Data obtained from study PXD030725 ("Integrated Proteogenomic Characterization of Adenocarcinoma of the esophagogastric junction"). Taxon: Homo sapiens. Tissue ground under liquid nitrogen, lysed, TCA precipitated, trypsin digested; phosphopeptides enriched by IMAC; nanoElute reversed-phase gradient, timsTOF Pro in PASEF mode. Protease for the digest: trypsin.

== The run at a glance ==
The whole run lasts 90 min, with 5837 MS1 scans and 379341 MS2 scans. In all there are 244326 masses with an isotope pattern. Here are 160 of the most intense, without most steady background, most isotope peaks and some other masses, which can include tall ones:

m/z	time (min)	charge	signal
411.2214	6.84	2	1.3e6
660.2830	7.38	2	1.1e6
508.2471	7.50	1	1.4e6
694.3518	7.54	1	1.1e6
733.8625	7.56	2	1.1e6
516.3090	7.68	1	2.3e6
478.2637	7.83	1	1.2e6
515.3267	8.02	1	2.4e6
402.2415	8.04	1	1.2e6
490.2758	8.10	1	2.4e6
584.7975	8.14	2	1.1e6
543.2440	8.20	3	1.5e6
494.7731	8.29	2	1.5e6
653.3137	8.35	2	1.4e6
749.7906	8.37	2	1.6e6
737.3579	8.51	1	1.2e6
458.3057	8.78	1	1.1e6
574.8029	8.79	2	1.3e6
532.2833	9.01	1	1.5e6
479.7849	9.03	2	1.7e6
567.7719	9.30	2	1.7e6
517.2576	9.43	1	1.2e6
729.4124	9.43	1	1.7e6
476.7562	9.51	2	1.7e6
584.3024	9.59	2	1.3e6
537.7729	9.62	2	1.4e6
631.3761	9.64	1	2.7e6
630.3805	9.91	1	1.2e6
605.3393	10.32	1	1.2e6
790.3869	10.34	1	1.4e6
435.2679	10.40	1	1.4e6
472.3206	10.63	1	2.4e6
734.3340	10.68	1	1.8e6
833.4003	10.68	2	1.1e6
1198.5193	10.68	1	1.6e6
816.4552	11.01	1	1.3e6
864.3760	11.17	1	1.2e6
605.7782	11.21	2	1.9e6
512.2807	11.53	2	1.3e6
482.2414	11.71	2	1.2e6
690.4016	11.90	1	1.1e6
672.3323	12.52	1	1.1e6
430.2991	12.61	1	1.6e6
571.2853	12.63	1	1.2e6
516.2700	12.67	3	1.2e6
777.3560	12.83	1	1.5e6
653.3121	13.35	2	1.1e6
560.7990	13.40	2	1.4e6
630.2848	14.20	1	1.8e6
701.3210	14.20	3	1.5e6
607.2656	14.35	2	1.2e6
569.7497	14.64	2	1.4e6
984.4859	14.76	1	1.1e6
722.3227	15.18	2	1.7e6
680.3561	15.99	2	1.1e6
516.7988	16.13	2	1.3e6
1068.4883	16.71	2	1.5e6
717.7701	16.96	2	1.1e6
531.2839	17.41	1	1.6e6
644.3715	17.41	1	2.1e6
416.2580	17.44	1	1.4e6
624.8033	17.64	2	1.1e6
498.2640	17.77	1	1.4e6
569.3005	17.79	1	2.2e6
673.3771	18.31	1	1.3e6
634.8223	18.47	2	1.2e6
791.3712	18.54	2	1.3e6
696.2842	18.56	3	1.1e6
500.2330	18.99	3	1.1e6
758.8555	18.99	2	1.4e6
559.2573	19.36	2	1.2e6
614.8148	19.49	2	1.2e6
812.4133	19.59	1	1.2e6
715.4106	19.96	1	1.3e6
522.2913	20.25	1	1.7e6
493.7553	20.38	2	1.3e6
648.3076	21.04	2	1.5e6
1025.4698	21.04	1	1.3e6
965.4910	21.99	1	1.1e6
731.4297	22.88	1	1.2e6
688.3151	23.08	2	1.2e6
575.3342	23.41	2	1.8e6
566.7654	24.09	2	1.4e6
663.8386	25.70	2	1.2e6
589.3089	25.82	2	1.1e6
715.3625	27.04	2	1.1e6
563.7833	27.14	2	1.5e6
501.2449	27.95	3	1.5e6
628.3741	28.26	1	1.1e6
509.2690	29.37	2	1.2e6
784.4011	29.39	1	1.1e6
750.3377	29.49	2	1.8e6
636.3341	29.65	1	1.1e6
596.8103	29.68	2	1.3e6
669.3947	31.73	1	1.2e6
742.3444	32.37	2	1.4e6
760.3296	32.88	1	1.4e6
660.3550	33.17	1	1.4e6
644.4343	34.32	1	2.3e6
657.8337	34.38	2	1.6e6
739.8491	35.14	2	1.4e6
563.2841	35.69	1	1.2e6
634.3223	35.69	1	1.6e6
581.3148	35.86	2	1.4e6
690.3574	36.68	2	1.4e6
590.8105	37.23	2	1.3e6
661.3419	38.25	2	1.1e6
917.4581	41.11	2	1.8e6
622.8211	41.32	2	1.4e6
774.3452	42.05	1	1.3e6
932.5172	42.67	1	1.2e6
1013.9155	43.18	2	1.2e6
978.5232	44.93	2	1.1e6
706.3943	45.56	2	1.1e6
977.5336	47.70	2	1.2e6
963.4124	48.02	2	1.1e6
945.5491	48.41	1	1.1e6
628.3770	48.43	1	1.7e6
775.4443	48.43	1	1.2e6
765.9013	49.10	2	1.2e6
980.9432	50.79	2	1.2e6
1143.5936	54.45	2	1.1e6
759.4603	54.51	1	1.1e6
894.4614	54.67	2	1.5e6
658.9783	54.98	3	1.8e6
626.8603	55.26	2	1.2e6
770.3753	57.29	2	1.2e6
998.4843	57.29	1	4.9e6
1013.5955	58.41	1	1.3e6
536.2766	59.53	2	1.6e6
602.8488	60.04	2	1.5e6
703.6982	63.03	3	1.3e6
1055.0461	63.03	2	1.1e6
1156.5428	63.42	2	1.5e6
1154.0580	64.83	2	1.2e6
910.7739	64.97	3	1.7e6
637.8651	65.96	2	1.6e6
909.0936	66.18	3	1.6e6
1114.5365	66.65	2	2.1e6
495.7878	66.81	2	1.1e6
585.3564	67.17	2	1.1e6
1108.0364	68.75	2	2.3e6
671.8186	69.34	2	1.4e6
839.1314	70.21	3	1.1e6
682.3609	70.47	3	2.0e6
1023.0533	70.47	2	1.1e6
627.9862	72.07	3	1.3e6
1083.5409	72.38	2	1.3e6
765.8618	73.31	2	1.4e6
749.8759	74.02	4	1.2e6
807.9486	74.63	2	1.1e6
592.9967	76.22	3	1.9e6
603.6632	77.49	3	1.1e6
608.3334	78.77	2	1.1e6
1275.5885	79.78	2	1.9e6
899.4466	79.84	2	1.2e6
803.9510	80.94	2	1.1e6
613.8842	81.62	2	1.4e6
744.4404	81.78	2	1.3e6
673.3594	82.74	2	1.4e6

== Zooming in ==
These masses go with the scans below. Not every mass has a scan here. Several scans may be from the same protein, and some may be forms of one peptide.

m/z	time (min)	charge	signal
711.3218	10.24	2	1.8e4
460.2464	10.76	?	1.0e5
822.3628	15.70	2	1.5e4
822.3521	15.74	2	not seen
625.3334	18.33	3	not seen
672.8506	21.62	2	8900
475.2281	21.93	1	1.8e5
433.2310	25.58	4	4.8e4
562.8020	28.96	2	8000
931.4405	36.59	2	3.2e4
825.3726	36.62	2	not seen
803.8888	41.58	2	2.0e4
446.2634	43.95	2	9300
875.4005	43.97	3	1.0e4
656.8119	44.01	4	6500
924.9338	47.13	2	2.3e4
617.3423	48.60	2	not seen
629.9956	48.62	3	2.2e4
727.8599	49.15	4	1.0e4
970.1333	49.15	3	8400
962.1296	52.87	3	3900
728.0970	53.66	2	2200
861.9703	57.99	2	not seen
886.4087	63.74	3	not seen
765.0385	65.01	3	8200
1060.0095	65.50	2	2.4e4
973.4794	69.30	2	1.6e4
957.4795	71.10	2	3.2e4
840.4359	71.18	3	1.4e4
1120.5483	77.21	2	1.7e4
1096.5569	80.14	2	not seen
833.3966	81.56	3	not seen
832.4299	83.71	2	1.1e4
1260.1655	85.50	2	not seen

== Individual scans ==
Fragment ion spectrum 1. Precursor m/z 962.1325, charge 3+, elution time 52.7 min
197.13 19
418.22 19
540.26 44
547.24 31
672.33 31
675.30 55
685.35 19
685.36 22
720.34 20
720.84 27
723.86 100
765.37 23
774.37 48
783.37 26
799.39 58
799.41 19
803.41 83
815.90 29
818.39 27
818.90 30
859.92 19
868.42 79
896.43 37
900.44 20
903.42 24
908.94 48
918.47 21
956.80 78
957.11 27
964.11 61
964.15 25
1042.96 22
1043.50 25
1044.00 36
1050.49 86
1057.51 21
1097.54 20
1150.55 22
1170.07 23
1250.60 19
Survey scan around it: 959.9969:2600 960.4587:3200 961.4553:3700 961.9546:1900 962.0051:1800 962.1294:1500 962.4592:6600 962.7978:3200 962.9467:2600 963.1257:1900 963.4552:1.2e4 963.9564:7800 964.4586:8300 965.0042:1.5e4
Leading candidate: VKDINDNPPTC[Carbamidomethyl]PSPVTVFEVQENER (prob. 90%)
Peak assignments: y12++ at 723.86 | y8+ at 1050.49 | b16++ at 868.42 | b7+ at 799.39 | y5+ at 675.30 | b17-H2O++ at 908.94 | y6+ at 774.37 | y18++ iso1 at 1044.00 | y4+ at 547.24 | y14++ at 815.90 | y18++ at 1043.50 | y7+ at 903.42 | internal PV at 197.13 | y10+ at 1250.60 | b6+ at 685.35

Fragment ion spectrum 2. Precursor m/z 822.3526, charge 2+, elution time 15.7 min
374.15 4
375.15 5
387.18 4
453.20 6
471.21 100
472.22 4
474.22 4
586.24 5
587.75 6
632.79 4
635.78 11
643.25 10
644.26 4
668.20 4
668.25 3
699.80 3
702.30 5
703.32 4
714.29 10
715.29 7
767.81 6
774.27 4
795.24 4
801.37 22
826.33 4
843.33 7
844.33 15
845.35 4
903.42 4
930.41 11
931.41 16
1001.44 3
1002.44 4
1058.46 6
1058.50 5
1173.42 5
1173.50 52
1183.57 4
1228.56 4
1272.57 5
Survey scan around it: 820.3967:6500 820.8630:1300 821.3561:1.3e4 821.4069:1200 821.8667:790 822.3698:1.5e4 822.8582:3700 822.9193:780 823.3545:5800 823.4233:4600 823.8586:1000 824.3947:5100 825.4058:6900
Leading candidate: REESEAVEAGDPPEE (prob. 99%)
Peak assignments: y4+ at 471.21 | b11+ at 1173.50 | b7+ at 801.37 | b8+ at 930.41 | b12++ at 635.78 | y7+ at 714.29 | y6+ at 643.25 | y8+ at 843.33 | y4-H2O+ at 453.20 | b10+ at 1058.46 | b6+ at 702.30 | y5+ at 586.24 | y3+ at 374.15 | b9+ iso1 at 1002.44 | b9+ at 1001.44

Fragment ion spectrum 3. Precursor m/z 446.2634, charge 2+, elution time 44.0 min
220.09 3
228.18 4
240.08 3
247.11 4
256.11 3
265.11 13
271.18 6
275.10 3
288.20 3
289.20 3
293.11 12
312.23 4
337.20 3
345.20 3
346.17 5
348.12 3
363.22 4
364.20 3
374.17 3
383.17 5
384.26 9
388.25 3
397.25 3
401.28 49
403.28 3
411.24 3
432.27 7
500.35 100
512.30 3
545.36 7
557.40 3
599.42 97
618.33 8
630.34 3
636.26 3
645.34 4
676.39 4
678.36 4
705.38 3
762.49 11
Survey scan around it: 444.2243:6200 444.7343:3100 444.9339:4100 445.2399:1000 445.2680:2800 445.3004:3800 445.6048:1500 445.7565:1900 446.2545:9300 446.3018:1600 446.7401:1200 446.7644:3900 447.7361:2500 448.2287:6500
Leading candidate: EYVVLIR (prob. 99%)
Peak assignments: y4+ at 500.35 | y5+ at 599.42 | y3+ at 401.28 | a2+ at 265.11 | b2+ at 293.11 | y6+ at 762.49 | y3-NH3+ at 384.26 | y2-NH3+ at 271.18 | y2+ at 288.20 | b3-H2O+ at 374.17

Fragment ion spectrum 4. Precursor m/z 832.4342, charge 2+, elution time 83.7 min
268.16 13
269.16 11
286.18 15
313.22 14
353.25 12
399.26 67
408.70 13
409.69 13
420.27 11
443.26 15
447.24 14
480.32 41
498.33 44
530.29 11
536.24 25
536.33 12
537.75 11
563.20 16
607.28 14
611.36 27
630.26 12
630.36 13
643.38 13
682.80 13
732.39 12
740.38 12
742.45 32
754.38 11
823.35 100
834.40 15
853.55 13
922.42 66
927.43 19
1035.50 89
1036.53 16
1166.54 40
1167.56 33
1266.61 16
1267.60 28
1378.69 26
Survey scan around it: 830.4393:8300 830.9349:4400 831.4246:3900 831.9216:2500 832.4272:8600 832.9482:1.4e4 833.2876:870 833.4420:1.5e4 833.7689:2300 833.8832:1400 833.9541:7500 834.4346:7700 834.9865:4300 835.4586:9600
Leading candidate: VSVIVMLVSEAEMEK (prob. 99%)
Peak assignments: y7+ at 823.35 | y9+ at 1035.50 | b4+ at 399.26 | y8+ at 922.42 | b5+ at 498.33 | b5-H2O+ at 480.32 | y10+ at 1166.54 | b7+ at 742.45 | b6-H2O+ at 611.36 | y12+ at 1378.69 | y4+ at 536.24 | b3+ at 286.18 | y5+ at 607.28 | b3-H2O+ at 268.16

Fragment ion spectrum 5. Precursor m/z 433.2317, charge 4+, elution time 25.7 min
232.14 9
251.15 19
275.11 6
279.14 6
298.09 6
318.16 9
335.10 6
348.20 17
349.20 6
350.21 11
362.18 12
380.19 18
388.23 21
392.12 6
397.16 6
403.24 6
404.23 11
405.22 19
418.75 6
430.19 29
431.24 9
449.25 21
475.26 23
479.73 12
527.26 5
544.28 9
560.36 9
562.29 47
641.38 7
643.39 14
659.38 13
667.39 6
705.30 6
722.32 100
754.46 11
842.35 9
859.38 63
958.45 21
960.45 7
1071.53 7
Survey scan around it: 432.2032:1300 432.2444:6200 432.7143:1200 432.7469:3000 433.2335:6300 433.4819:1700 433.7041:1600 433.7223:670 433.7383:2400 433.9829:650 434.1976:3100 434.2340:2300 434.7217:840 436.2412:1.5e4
Leading candidate: PLHTPIIVHC[Carbamidomethyl]SSGVGR (prob. 99%)
Peak assignments: y7+ at 722.32 | y8+ at 859.38 | y6+ at 562.29 | y8++ at 430.19 | y5+ at 475.26 | y4+ at 388.23 | b4+ at 449.25 | y9+ at 958.45 | internal LH at 251.15 | b3+ at 348.20 | b6+ at 659.38 | y9++ at 479.73 | internal IVH at 350.21 | b7-H2O+ at 754.46 | b4-H2O+ at 431.24 | y8-NH3+ at 842.35 | y2+ at 232.14 | y6-H2O+ at 544.28 | internal PIIVH at 560.36 | y10+ at 1071.53 | b6-H2O+ at 641.38 | y7-NH3+ at 705.30 | internal C[Carbamidomethyl]SS at 335.10 | internal C[Carbamidomethyl]SSG at 392.12

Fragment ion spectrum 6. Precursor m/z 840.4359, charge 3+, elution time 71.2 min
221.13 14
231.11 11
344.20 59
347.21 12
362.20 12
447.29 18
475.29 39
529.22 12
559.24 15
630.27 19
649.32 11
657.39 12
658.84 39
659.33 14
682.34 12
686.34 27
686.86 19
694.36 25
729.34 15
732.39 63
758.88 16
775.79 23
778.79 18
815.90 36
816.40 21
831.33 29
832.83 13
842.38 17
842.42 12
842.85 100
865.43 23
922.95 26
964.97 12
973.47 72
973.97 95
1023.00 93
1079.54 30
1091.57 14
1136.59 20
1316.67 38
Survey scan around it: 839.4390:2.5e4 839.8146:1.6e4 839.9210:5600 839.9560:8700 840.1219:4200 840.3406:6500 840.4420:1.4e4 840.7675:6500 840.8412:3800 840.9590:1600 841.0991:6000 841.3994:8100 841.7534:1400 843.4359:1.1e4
Leading candidate: FTLIVTDVNEAPQFSQHVFQAK (prob. 90%)
Peak assignments: y17++ iso1 at 973.97 | y18++ at 1023.00 | y17++ at 973.47 | b3-H2O+ at 344.20 | y11++ at 658.84 | b4+ at 475.29 | y11+ at 1316.67 | y14++ at 815.90 | y19++ at 1079.54 | y16++ at 922.95 | y12++ at 694.36 | y15++ at 865.43 | a4+ at 447.29 | y13++ at 758.88 | y9+ at 1091.57 | a2+ at 221.13 | b3+ at 362.20 | y17-NH3++ at 964.97 | b6-H2O+ at 657.39 | b2-H2O+ at 231.11

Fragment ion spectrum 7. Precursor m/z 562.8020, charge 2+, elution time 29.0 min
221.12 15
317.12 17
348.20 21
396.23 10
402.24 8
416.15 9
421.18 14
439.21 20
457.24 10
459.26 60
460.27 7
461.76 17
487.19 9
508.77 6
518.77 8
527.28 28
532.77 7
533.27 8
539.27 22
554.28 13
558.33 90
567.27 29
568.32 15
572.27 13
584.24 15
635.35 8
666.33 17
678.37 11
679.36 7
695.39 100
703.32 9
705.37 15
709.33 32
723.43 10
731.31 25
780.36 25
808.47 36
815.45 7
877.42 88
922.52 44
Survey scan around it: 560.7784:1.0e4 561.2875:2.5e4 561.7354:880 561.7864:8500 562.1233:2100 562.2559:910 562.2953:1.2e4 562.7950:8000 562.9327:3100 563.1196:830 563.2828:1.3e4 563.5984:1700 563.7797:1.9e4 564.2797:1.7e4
Leading candidate: AMNLHVGNLR (prob. 99%)
Peak assignments: y6+ at 695.39 | y5+ at 558.33 | y4+ at 459.26 | y8+ at 922.52 | y7+ at 808.47 | b5+ at 567.27 | y9++ at 527.28 | a5+ at 539.27 | y6++ at 348.20 | b3+ at 317.12 | b6+ at 666.33 | y8++ at 461.76 | p-NH3++ at 554.28 | y6-NH3+ at 678.37 | y7-NH3++ at 396.23 | y9-NH3++ at 518.77 | y3+ at 402.24

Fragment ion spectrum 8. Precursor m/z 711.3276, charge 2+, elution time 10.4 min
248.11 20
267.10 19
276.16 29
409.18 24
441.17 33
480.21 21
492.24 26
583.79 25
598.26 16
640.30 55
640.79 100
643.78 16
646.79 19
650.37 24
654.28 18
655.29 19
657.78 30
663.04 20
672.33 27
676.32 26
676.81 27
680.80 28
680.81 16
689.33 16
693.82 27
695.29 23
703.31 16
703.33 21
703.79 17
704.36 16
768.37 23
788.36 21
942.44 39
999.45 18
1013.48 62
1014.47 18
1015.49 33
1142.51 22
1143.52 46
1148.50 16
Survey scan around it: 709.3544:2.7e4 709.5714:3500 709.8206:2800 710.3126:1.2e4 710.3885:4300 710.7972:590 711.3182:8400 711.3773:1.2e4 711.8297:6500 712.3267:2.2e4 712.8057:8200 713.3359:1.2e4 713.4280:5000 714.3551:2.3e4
Leading candidate: AAHEASSLYSEEK (prob. 99%)
Peak assignments: y9+ at 1013.48 | y11++ at 640.30 | y8+ at 942.44 | y2+ at 276.16 | y4+ at 492.24 | b4+ at 409.18 | y6+ at 768.37 | y10+ at 1142.51 | b5+ at 480.21 | y5+ at 655.29 | b10-H2O+ at 999.45 | b7+ at 654.28

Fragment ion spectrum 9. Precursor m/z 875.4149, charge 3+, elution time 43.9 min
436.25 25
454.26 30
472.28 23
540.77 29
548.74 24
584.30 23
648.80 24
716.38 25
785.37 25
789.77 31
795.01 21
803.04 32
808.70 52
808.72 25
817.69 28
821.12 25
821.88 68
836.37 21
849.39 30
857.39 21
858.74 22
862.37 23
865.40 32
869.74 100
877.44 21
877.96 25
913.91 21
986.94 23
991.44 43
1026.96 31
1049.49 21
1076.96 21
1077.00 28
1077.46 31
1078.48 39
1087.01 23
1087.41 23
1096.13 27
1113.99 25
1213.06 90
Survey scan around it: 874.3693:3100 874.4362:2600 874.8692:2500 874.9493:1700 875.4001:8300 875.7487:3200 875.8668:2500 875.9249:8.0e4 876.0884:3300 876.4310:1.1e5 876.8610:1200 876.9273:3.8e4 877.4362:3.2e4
Leading candidate: SIGTLTAHDRDEENTANSFLNYR (prob. 15%); else LSYYDGMIQLNYRGGTPYNNER (prob. 10%)
Peak assignments, taking the likeliest candidate: p-NH3+++ at 869.74 | b20-NH3++ at 1078.48 | b5-H2O+ at 454.26 | y18++ at 1077.00 | b12++ at 648.80 | b5+ at 472.28 | b11++ at 584.30 | b20++ at 1087.01 | y15-NH3++ at 913.91

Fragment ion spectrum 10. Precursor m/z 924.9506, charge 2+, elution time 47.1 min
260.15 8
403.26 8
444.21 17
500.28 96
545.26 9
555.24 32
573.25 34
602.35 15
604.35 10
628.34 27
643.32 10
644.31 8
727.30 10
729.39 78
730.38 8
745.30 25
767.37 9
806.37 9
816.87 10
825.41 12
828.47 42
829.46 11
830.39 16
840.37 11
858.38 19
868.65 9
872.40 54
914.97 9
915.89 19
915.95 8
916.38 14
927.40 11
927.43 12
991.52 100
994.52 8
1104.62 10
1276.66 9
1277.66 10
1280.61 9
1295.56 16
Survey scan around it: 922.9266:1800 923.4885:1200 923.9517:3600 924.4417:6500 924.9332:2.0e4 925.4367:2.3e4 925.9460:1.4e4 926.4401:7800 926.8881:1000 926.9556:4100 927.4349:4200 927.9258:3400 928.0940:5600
Leading candidate: SIDQEGDIYVTQPLDR (prob. 99%)
Peak assignments: y8+ at 991.52 | y4+ at 500.28 | y6+ at 729.39 | y7+ at 828.47 | b5+ at 573.25 | b5-H2O+ at 555.24 | y5+ at 628.34 | b7+ at 745.30 | b8+ at 858.38 | b4+ at 444.21 | b8-H2O+ at 840.37 | y9+ at 1104.62 | b7-H2O+ at 727.30 | y11+ iso1 at 1277.66 | y11+ at 1276.66 | y13++ at 767.37 | a5+ at 545.26 | p-H2O++ at 915.95

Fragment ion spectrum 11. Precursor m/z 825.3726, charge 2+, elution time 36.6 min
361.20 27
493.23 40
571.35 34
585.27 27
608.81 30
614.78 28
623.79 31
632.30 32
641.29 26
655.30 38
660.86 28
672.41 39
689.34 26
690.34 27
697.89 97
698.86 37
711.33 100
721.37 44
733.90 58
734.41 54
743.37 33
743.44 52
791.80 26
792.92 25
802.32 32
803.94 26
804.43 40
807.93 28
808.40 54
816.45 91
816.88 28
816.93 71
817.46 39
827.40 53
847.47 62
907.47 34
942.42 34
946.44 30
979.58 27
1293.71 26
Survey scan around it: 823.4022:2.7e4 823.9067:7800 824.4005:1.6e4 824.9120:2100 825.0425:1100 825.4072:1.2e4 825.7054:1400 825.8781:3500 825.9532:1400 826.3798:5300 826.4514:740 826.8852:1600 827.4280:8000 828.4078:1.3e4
Leading candidate: PMAAHEASSLYSEEK (prob. 45%)
Peak assignments: y13++ at 711.33 | y5+ at 655.30 | y8+ at 942.42

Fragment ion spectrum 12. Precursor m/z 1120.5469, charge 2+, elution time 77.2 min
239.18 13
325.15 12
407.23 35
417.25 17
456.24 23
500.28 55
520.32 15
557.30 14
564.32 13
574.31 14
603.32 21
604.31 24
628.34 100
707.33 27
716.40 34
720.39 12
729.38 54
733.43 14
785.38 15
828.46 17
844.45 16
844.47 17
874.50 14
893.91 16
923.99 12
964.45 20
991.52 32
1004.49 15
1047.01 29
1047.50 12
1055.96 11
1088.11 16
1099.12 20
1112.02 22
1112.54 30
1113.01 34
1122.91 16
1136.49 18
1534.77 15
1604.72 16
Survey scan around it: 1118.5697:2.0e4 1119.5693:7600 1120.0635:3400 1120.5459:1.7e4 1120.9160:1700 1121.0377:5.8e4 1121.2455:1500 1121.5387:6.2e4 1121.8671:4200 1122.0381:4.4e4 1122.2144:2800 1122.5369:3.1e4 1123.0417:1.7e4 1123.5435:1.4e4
Relative to scan 10, this peptide measures about 391.19 Da heavier. Shared peaks include scan 10's y4+, y5+, y6+, y7+ and y8+. Moved by the same mass: scan 10's b5+ to 964.45 (b8+ here), b7+ to 1136.49 (b10+ here).
Leading candidate: FPFSIDQEGDIYVTQPLDR (prob. 99%)
Peak assignments: y5+ at 628.34 | y4+ at 500.28 | y6+ at 729.38 | y8+ at 991.52 | y18++ at 1047.01 | b6+ at 707.33 | p-NH3++ at 1112.02 | b8+ at 964.45 | b10+ at 1136.49 | y7+ at 828.46 | b5-H2O+ at 574.31

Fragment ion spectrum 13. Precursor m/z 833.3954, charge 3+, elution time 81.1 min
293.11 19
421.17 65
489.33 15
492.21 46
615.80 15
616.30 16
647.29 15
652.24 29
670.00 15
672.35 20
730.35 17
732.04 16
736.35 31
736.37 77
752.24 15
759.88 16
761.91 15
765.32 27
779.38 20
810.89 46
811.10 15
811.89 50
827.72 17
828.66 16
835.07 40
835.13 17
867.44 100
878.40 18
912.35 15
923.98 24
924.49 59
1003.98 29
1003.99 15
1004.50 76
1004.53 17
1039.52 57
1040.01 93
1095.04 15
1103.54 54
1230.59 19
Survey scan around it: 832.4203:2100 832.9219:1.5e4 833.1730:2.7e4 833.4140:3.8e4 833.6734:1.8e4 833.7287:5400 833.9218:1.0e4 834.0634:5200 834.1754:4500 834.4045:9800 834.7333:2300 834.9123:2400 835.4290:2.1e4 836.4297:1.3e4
Leading candidate: YEQAC[Carbamidomethyl]ILYNLGALHSMLGAMDK (prob. 90%)
Peak assignments: y16++ at 867.44 | b3+ at 421.17 | y19++ at 1039.52 | y20++ at 1103.54 | y15++ at 810.89 | b4+ at 492.21 | b5+ at 652.24 | b6+ at 765.32 | y17++ at 923.98 | y13++ at 672.35 | b2+ at 293.11 | y12+ at 1230.59 | b7+ at 878.40 | p-NH3+++ at 827.72 | y12++ iso1 at 616.30 | y12++ at 615.80 | y18++ at 1003.99

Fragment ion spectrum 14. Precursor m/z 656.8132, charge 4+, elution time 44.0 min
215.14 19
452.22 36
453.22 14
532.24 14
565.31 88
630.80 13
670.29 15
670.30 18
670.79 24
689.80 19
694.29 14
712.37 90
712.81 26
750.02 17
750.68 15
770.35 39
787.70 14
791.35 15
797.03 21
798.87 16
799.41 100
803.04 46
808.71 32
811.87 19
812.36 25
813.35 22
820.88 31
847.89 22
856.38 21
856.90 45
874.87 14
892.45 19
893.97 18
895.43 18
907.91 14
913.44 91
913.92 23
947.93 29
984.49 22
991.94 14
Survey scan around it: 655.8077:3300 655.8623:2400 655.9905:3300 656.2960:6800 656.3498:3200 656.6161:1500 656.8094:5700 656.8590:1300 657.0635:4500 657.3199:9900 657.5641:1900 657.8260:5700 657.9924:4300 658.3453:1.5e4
Leading candidate: SIGTLTAHDRDEENTANSFLNYR (prob. 90%)
Peak assignments: y6+ at 799.41 | y7+ at 913.44 | y5+ at 712.37 | y4+ at 565.31 | b14++ at 770.35 | y3+ at 452.22 | y21+++ at 808.71 | b15++ at 820.88 | b18-H2O++ at 947.93 | b15-NH3++ at 812.36 | y8+ at 984.49 | b15-H2O++ at 811.87

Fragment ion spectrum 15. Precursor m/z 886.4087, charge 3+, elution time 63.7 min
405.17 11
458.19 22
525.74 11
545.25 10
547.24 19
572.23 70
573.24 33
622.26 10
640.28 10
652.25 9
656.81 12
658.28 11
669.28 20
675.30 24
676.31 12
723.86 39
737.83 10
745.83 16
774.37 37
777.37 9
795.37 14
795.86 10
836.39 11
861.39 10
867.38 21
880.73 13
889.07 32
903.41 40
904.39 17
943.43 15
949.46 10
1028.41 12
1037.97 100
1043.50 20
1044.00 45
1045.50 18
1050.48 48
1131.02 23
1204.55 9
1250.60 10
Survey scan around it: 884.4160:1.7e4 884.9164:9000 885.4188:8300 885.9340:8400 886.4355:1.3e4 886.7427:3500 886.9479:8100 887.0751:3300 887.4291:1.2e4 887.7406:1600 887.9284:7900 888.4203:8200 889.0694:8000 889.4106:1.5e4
Compared with scan 1, the neutral mass is about 227.17 Da lighter. Recurring here: that scan's y4+, y5+, y6+, y7+, y8+, y10+, y12++ and y18++. Moved by the same mass: scan 1's b7+ to 572.23 (b5+ here).
Leading candidate: DINDNPPTC[Carbamidomethyl]PSPVTVFEVQENER (prob. 99%)
Peak assignments: b5+ at 572.23 | y8+ at 1050.48 | y18++ iso1 at 1044.00 | y7+ at 903.41 | y12++ at 723.86 | y6+ at 774.37 | y5+ at 675.30 | b4+ at 458.19 | b8+ at 867.38 | b6+ at 669.28 | y18++ at 1043.50 | y4+ at 547.24 | p-NH3+++ at 880.73 | y8++ at 525.74 | y5-NH3+ at 658.28 | y10+ at 1250.60 | internal PPTC[Carbamidomethyl]PS at 640.28 | b6-NH3+ at 652.25

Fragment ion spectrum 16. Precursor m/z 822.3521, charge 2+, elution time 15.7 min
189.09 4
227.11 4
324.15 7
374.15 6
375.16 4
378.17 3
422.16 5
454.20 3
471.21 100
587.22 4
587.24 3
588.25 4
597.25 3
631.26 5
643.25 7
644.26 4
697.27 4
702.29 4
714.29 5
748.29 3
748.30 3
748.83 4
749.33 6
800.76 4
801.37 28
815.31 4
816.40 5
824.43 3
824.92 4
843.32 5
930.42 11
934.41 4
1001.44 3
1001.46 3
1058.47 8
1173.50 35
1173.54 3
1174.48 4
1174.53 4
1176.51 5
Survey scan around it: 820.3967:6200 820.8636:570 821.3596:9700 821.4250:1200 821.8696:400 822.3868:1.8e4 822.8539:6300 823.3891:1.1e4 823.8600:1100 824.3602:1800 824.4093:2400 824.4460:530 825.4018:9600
The same precursor as scan 2 and at about the same time. The peaks in common include scan 2's b9+, b10+, b11+, y3+, y4+, y6+, y7+ and y8+.
Leading candidate: REESEAVEAGDPPEE (prob. 99%)
Peak assignments: y4+ at 471.21 | b11+ at 1173.50 | b7+ at 801.37 | b8+ at 930.42 | b10+ at 1058.47 | y6+ at 643.25 | internal PPE at 324.15 | b14++ iso1 at 749.33 | y3+ at 374.15 | y8+ at 843.32 | y7+ at 714.29 | b5+ at 631.26 | b14++ at 748.83 | b6+ at 702.29 | b9+ at 1001.46 | b11++ at 587.24

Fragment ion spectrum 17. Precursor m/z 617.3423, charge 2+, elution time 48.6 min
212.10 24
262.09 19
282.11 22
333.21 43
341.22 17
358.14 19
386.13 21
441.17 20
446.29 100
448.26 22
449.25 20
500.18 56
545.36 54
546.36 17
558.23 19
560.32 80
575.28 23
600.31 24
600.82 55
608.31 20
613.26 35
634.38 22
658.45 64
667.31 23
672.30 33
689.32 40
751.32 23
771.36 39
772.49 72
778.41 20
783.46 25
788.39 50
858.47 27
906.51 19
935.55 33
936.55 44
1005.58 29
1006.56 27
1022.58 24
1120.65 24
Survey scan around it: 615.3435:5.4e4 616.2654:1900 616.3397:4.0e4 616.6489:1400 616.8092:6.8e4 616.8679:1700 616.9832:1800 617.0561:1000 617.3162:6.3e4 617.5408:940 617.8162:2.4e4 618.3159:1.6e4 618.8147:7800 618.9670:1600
Leading candidate: NPSYNLVISVK (prob. 99%)
Peak assignments: y4+ at 446.29 | y10++ at 560.32 | y7+ at 772.49 | y6+ at 658.45 | y5+ at 545.36 | b7+ at 788.39 | y3+ at 333.21 | b6+ at 689.32 | b7-NH3+ at 771.36 | b6-NH3+ at 672.30 | y8+ at 935.55 | y9+ at 1022.58 | b2+ at 212.10 | internal PSYNL at 575.28 | b3-NH3+ at 282.11 | b5-H2O+ at 558.23

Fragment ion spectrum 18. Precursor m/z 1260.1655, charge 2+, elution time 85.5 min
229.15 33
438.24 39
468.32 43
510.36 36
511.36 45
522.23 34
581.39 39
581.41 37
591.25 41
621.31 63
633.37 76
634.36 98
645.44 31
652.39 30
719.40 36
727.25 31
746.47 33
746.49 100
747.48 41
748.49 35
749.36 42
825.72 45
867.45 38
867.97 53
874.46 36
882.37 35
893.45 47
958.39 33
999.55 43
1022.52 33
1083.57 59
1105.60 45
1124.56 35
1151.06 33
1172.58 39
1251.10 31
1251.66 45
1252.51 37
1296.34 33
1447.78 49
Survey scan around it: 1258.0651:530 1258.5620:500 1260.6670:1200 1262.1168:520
Leading candidate: TLC[Carbamidomethyl]FVQINVIDINDQIPIFEK (prob. 60%)
Peak assignments: y5+ at 633.37 | b5+ at 621.31 | p-NH3++ at 1251.66 | y17++ at 999.55 | b6+ at 749.36 | b4+ at 522.23

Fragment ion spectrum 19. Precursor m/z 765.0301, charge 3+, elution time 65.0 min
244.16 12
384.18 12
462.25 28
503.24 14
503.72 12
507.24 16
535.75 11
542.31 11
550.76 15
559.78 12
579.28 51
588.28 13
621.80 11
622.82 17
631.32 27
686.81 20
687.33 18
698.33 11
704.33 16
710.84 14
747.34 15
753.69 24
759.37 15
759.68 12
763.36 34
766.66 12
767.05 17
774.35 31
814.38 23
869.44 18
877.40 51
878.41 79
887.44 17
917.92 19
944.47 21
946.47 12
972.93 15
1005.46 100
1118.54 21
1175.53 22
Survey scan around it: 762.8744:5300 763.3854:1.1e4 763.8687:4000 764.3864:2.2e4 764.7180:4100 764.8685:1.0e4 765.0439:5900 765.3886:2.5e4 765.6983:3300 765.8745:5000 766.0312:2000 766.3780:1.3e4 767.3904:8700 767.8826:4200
Leading candidate: GPHFTFSLGSGSLQNDWEVSK (prob. 90%)
Peak assignments: y8+ at 1005.46 | y7+ at 877.40 | b12-H2O++ at 579.28 | y6+ at 763.36 | b7+ at 774.35 | y4+ at 462.25 | b16-H2O++ at 814.38 | b12+ at 1175.53 | y9+ at 1118.54 | b9+ at 944.47 | b6+ at 687.33 | b8-H2O+ at 869.44 | b8+ at 887.44 | b10-H2O++ at 507.24 | y9-H2O++ at 550.76 | p-NH3+++ at 759.37 | y8++ at 503.24 | b12++ at 588.28 | y9++ at 559.78 | b11-H2O++ at 535.75

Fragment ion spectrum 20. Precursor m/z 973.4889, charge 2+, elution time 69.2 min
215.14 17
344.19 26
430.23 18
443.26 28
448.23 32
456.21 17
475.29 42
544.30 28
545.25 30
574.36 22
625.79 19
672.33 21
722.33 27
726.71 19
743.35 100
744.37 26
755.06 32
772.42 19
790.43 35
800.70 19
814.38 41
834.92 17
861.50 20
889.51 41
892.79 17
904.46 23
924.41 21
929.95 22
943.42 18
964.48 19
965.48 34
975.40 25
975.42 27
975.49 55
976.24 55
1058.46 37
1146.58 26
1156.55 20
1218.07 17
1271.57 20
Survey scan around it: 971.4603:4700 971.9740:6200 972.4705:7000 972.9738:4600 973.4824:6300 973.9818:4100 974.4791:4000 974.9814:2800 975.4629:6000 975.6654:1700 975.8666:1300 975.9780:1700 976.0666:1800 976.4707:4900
Leading candidate: FTLIVTDVNEAPQFSQH (prob. 99%)
Peak assignments: y6+ at 743.35 | b4+ at 475.29 | b8+ at 889.51 | y7+ at 814.38 | b7+ at 790.43 | b3-H2O+ at 344.19 | b5+ at 574.36 | y11+ at 1271.57 | a8+ at 861.50 | y10+ at 1156.55 | b7-H2O+ at 772.42 | p-H2O++ at 964.48 | y8+ at 943.42

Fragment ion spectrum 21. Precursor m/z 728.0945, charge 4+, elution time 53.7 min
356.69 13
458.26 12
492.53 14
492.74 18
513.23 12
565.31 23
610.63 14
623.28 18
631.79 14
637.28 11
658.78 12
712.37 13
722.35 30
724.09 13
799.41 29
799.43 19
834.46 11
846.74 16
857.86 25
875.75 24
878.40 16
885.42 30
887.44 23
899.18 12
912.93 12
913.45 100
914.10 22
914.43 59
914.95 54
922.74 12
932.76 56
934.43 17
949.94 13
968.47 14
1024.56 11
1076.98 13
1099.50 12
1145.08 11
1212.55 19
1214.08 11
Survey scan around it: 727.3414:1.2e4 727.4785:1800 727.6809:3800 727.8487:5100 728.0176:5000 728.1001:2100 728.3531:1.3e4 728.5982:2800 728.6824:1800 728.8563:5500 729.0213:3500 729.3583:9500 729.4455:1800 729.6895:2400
Compared with scan 14, this peptide measures about 285.13 Da heavier. Shared peaks include that scan's y4+, y5+, y6+ and y7+. Moved by the same mass, divided by the ion's charge: that scan's b14++ to 912.93 (b17++ here).
Leading candidate: LGN[Deamidated]SIGTLTAHDRDEENTANSFLNYR (prob. 80%)
Peak assignments: y7+ at 913.45 | y25+++ at 932.76 | y6+ at 799.41 | y4+ at 565.31 | y21++ at 1212.55 | y8++ at 492.74 | y18++ at 1076.98 | y5+ at 712.37 | y5++ at 356.69 | b17++ at 912.93 | b21++ at 1099.50

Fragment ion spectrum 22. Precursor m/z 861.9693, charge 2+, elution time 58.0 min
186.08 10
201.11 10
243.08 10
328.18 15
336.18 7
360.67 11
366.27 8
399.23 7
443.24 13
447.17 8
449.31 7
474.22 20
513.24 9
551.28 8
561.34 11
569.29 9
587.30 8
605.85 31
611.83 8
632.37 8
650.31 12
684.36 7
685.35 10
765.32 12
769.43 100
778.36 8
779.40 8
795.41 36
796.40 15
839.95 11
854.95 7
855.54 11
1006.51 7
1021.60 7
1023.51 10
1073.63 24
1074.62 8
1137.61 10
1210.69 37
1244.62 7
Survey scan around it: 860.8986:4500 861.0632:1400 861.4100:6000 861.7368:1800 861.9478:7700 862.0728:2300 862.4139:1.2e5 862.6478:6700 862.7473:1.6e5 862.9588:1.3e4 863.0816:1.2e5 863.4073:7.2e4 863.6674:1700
Leading candidate: GQPMVHGALSLALSSVR (prob. 90%)
Peak assignments: y15++ at 769.43 | y12+ at 1210.69 | y12++ at 605.85 | y11+ at 1073.63 | b6+ at 650.31 | y5+ at 561.34 | b2+ at 186.08 | b5+ at 513.24 | y6+ at 632.37 | b8+ at 778.36

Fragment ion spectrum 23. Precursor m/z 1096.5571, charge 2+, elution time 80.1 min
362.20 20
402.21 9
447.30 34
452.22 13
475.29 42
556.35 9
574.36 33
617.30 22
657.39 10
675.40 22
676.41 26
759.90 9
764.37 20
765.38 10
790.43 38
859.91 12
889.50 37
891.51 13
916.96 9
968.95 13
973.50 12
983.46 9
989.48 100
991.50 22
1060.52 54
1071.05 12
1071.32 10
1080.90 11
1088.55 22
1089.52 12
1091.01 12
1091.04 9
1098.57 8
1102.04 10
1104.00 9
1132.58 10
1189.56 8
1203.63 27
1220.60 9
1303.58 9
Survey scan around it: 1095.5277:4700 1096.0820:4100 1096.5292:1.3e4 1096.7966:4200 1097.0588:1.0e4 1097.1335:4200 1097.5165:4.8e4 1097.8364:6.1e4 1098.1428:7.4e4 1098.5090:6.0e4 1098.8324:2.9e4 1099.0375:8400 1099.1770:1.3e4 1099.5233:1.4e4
Compared with scan 20, the neutral mass is about 246.14 Da heavier. Shared peaks include scan 20's b4+, b5+, b7+ and b8+. Moved by the same mass: scan 20's y6+ to 989.48 (y8+ here), y7+ to 1060.52 (y9+ here), y8+ to 1189.56 (y10+ here).
Leading candidate: FTLIVTDVNEAPQFSQHVF (prob. 99%)
Peak assignments: y8+ at 989.48 | y9+ at 1060.52 | b4+ at 475.29 | b7+ at 790.43 | b8+ at 889.50 | a4+ at 447.30 | b5+ at 574.36 | b11+ at 1203.63 | y5+ at 617.30 | b6+ at 675.40 | y6+ at 764.37 | b3+ at 362.20 | internal SQHV at 452.22 | b6-H2O+ at 657.39 | b10+ at 1132.58 | y3+ at 402.21 | b5-H2O+ at 556.35 | y10+ at 1189.56

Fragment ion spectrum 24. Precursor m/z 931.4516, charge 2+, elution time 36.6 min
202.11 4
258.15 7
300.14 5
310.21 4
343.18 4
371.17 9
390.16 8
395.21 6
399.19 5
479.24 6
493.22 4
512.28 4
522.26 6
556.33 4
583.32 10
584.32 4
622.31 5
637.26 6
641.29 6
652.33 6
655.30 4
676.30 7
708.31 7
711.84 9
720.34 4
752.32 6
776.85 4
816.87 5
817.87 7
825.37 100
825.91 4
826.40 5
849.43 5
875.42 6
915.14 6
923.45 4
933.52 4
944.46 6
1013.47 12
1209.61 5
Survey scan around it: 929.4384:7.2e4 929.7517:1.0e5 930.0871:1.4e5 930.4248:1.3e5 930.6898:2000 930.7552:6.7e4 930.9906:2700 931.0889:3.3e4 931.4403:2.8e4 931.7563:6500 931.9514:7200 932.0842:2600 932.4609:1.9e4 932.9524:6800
Against scan 8, the neutral mass is about 440.25 Da heavier. Recurring here: that scan's y5+ and y9+. Moved by the same mass: scan 8's b4+ to 849.43 (b8+ here).
Leading candidate: LVPMAAHEASSLYSEEK (prob. 90%)
Peak assignments: y15++ at 825.37 | y9+ at 1013.47 | b6+ at 583.32 | internal PMAA at 371.17 | internal PMA at 300.14 | b8+ at 849.43 | y15-NH3++ at 816.87 | b3+ at 310.21 | b14-H2O++ at 720.34 | y14++ at 776.85 | y5+ at 655.30 | b5+ at 512.28

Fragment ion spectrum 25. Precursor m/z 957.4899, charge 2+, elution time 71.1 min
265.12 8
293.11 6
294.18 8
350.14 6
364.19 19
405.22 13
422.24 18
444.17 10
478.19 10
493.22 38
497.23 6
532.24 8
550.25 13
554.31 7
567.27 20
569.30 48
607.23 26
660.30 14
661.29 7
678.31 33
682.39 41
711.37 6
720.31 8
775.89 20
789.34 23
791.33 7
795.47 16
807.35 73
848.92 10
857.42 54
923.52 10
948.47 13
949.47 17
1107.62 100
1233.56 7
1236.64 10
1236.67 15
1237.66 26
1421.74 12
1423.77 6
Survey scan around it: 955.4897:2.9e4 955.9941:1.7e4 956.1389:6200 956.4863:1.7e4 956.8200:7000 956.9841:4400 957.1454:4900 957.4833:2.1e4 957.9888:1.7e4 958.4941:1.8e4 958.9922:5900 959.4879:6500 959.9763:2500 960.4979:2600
Leading candidate: SIYEGQEPSQIIFQFK (prob. 99%)
Peak assignments: y9+ at 1107.62 | b7+ at 807.35 | y14++ at 857.42 | y4+ at 569.30 | y5+ at 682.39 | b4+ at 493.22 | b6+ at 678.31 | b7-H2O+ at 789.34 | y13++ at 775.89 | b3+ at 364.19 | y3+ at 422.24 | y6+ at 795.47 | y10+ at 1236.67 | b6-H2O+ at 660.30 | b5+ at 550.25 | p-H2O++ at 948.47 | y3-NH3+ at 405.22 | y12+ at 1421.74 | y7+ at 923.52 | internal EGQE at 444.17 | internal YEGQ at 478.19 | y14-NH3++ at 848.92 | y2+ at 294.18 | b5-H2O+ at 532.24 | b6-NH3+ at 661.29 | y9++ at 554.31 | internal YEG at 350.14 | y12++ at 711.37

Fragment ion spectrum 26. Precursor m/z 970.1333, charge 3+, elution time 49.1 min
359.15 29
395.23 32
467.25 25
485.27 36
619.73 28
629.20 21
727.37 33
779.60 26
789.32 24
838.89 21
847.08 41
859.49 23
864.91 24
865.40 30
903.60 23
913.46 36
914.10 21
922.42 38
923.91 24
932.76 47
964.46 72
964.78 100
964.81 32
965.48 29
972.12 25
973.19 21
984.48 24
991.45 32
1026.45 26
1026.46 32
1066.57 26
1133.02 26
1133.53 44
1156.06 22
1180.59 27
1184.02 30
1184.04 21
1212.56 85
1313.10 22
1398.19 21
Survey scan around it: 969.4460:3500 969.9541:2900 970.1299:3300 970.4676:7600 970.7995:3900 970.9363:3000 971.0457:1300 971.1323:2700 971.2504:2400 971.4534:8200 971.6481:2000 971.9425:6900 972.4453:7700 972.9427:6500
Leading candidate: LGNSIGTLTAHDRDEENTANSFLNYR (prob. 90%)
Peak assignments: y21++ at 1212.56 | p-NH3+++ at 964.46 | y19++ at 1133.53 | y15++ at 922.42 | b5+ at 485.27 | y7+ at 913.46 | y17++ at 1026.46 | y14++ iso1 at 865.40 | b12+ at 1180.59 | b5-H2O+ at 467.25 | y14++ at 864.91 | y8+ at 984.48 | y20++ at 1184.04

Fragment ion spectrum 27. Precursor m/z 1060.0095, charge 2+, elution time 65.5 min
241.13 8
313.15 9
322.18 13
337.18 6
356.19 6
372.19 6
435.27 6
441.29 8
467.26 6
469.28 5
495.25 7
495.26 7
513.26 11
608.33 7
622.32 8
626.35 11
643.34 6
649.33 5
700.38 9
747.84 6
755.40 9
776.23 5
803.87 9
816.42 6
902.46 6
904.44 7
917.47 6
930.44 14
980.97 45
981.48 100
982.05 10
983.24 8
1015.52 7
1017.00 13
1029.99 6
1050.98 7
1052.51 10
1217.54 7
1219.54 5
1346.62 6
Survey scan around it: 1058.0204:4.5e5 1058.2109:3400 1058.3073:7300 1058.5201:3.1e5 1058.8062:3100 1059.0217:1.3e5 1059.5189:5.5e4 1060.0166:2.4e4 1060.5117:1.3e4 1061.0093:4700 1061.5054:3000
Leading candidate: SAPGSLIFEATDDDQHLFR (prob. 99%)
Peak assignments: y17++ iso1 at 981.48 | y17++ at 980.97 | y7+ at 930.44 | y2+ at 322.18 | b6+ at 513.26 | b7+ at 626.35 | b4+ at 313.15 | b8-H2O+ at 755.40 | y13++ at 803.87 | y5+ at 700.38 | b7-H2O+ at 608.33 | b6-H2O+ at 495.26 | y10+ at 1217.54 | y3+ at 435.27 | b9+ at 902.46

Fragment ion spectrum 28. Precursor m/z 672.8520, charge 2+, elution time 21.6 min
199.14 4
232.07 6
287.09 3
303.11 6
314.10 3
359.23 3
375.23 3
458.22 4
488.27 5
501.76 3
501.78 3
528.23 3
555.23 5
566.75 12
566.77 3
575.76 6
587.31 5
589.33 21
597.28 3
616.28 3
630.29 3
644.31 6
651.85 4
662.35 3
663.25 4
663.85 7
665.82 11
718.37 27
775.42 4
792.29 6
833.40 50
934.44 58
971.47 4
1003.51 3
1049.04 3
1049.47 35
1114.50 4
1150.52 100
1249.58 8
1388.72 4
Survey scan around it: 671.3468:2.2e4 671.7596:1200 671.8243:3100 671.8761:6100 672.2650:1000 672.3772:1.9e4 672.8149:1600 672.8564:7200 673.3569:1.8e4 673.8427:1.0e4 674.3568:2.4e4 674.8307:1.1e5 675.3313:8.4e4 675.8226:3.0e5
Leading candidate: C[Carbamidomethyl]AALSVRPDTVR (prob. 90%)
Peak assignments: p-H2O++ at 663.85 | b3+ at 303.11 | b2+ at 232.07 | y5+ at 587.31

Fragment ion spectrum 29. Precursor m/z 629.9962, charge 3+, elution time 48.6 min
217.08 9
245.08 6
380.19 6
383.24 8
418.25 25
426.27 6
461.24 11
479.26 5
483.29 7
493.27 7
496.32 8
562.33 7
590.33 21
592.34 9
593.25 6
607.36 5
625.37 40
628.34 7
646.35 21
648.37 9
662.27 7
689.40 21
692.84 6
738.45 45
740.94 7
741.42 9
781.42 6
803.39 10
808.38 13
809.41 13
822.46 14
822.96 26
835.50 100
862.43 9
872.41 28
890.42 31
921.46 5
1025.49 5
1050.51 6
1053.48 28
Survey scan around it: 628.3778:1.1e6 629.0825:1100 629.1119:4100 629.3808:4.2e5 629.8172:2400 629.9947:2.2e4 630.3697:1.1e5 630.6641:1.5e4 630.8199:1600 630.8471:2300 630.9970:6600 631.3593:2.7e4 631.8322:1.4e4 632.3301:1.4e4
Leading candidate: DEYGKPLSYPLEIHVK (prob. 99%)
Peak assignments: y7+ at 835.50 | y6+ at 738.45 | y5+ at 625.37 | b8+ at 890.42 | b9+ at 1053.48 | b8-H2O+ at 872.41 | y14++ iso1 at 822.96 | y7++ at 418.25 | internal PLEIH at 590.33 | internal PLEIHV at 689.40 | y14++ at 822.46 | b7+ at 803.39 | y11++ at 648.37 | b15-H2O++ at 862.43 | y4+ at 496.32 | y3+ at 383.24 | internal LEIH at 493.27 | internal EIH at 380.19 | internal KPLS at 426.27 | b2+ at 245.08 | b5+ at 593.25 | y5-H2O+ at 607.36 | a9+ at 1025.49

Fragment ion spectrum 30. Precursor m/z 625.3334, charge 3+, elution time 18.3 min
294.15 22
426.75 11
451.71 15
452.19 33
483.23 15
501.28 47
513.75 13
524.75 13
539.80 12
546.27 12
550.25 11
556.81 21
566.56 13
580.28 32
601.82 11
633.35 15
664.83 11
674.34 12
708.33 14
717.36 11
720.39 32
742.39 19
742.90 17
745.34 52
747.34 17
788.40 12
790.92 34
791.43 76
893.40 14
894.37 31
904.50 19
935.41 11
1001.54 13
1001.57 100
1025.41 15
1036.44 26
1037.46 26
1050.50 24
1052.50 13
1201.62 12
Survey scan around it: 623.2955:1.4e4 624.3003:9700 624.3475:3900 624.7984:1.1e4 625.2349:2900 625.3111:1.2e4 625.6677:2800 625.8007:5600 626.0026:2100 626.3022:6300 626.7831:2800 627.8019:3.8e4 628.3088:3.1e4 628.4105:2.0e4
Leading candidate: HGVPPPC[Carbamidomethyl]KPLASASISQK (prob. 90%)
Peak assignments: y10+ at 1001.57 | y8+ at 791.43 | b7+ at 745.34 | y10++ at 501.28 | y15++ at 790.92 | internal PPPC[Carbamidomethyl] at 452.19 | internal PPPC[Carbamidomethyl]K at 580.28 | y7+ at 720.39 | b3+ at 294.15 | y11-NH3++ at 556.81 | y9+ at 904.50 | y14++ at 742.39 | y6+ at 633.35

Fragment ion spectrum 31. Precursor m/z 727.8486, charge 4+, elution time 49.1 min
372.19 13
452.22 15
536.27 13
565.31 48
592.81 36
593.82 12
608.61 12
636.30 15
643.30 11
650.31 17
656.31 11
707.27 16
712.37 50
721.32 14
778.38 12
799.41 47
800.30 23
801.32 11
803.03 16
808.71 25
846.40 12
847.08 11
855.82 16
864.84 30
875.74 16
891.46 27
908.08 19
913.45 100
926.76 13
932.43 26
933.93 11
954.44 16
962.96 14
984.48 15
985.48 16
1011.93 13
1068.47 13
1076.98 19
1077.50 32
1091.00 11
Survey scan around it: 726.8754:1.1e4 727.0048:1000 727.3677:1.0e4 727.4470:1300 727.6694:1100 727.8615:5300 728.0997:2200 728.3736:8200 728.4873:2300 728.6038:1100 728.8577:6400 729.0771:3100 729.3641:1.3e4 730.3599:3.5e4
Against scan 14, the neutral mass is about 284.14 Da heavier. Shared peaks include that scan's y3+, y4+, y5+, y6+, y7+, y8+ and y21+++. Shifted by that mass, divided by the ion's charge: scan 14's b15++ to 962.96 (b18++ here).
Leading candidate: LGNSIGTLTAHDRDEENTANSFLNYR (prob. 90%)
Peak assignments: y7+ at 913.45 | y5+ at 712.37 | y4+ at 565.31 | y6+ at 799.41 | y25+++ at 932.43 | y21+++ at 808.71 | y18++ at 1076.98 | y8+ iso1 at 985.48 | b18-NH3++ at 954.44 | y3+ at 452.22 | y8+ at 984.48 | b18++ at 962.96 | b4+ at 372.19 | y18-NH3++ at 1068.47 | y22+++ at 846.40 | b17+++ at 608.61 | y11-NH3++ at 656.31

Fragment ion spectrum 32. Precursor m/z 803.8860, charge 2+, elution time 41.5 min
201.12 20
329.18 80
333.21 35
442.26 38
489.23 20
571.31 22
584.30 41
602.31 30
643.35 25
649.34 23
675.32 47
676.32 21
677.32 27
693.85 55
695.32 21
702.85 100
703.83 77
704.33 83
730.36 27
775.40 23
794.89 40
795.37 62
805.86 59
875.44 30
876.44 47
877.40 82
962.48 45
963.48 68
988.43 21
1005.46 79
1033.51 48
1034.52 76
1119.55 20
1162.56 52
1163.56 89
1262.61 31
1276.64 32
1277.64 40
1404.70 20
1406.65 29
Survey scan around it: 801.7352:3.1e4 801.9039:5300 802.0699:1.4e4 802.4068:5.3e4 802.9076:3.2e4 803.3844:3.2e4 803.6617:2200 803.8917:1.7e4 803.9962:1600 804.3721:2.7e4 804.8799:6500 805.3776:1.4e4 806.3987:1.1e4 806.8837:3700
Compared with scan 19, the neutral mass is about 686.31 Da lighter. The peaks in common include scan 19's y7+ and y8+. Moved by the same mass: that scan's b12+ to 489.23 (b6+ here).
Leading candidate: SLGSGSLQNDWEVSK (prob. 99%)
Peak assignments: y13++ iso1 at 704.33 | y7+ at 877.40 | internal SLQ at 329.18 | y8+ at 1005.46 | y13++ at 703.83 | p-NH3++ at 795.37 | y12++ at 675.32 | b7-H2O+ at 584.30 | p-H2O++ at 794.89 | y3+ at 333.21 | y11+ at 1262.61 | b7+ at 602.31 | y13+ at 1406.65 | b8+ at 730.36 | y13-NH3++ at 695.32 | y8-NH3+ at 988.43 | b6+ at 489.23 | b2+ at 201.12

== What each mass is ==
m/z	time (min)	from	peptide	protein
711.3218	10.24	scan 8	AAHEASSLYSEEK	PTPN23
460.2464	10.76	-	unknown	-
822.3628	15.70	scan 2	REESEAVEAGDPPEE	PTPN23
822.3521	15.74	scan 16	REESEAVEAGDPPEE	PTPN23
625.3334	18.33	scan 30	HGVPPPC[Carbamidomethyl]KPLASASISQK	PTPN23
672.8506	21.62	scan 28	C[Carbamidomethyl]AALSVRPDTVR	PTPN23
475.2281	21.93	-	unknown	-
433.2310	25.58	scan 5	PLHTPIIVHC[Carbamidomethyl]SSGVGR	PTPN23
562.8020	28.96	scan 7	AMNLHVGNLR	PTPN23
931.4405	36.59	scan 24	LVPMAAHEASSLYSEEK	PTPN23
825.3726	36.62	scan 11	PMAAHEASSLYSEEK (only a guess)	PTPN23, if the peptide is right
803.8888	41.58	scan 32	SLGSGSLQNDWEVSK	CDH17
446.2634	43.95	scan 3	EYVVLIR	CDH17
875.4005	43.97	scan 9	SIGTLTAHDRDEENTANSFLNYR (only a guess)	CDH17, if the peptide is right
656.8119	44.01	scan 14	SIGTLTAHDRDEENTANSFLNYR	CDH17
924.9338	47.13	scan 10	SIDQEGDIYVTQPLDR	CDH17
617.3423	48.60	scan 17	NPSYNLVISVK	CDH17
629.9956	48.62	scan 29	DEYGKPLSYPLEIHVK	CDH17
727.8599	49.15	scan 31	LGNSIGTLTAHDRDEENTANSFLNYR	CDH17
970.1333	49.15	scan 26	LGNSIGTLTAHDRDEENTANSFLNYR	CDH17
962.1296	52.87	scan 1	VKDINDNPPTC[Carbamidomethyl]PSPVTVFEVQENER	CDH17
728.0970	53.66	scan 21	LGN[Deamidated]SIGTLTAHDRDEENTANSFLNYR (uncertain)	CDH17, if the peptide is right
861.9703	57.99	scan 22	GQPMVHGALSLALSSVR	PTPN23
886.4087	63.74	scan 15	DINDNPPTC[Carbamidomethyl]PSPVTVFEVQENER	CDH17
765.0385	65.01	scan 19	GPHFTFSLGSGSLQNDWEVSK	CDH17
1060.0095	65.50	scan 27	SAPGSLIFEATDDDQHLFR	CDH17
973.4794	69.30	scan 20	FTLIVTDVNEAPQFSQH	CDH17
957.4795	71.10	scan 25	SIYEGQEPSQIIFQFK	CDH17
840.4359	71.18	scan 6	FTLIVTDVNEAPQFSQHVFQAK	CDH17
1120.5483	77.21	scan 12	FPFSIDQEGDIYVTQPLDR	CDH17
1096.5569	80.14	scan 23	FTLIVTDVNEAPQFSQHVF	CDH17
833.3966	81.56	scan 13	YEQAC[Carbamidomethyl]ILYNLGALHSMLGAMDK	PTPN23
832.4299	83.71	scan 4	VSVIVMLVSEAEMEK	PTPN23
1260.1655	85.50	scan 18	TLC[Carbamidomethyl]FVQINVIDINDQIPIFEK (uncertain)	CDH17, if the peptide is right

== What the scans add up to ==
- Scans 1, 3, 6, 10, 12, 14, 15, 17, 19, 20, 23, 25, 26, 27, 29, 31 and 32: 16 peptides of Cadherin-17 (CDH17, Q12864). These scans cover residues 37-52, 204-214, 282-300, 314-380, 553-574, 681-720 and 739-745 of its 832 residues. Scans 9, 18 and 21 may belong here too.
- Scans 2, 4, 5, 7, 8, 13, 16, 22, 24, 28 and 30: 10 peptides of Tyrosine-protein phosphatase non-receptor type 23 (PTPN23, Q9H3S7). These scans cover residues 112-133, 360-376, 425-436, 518-527, 730-744, 1282-1296, 1308-1324, 1383-1398 and 1460-1477 of its 1636 residues. Scan 11 may belong here too.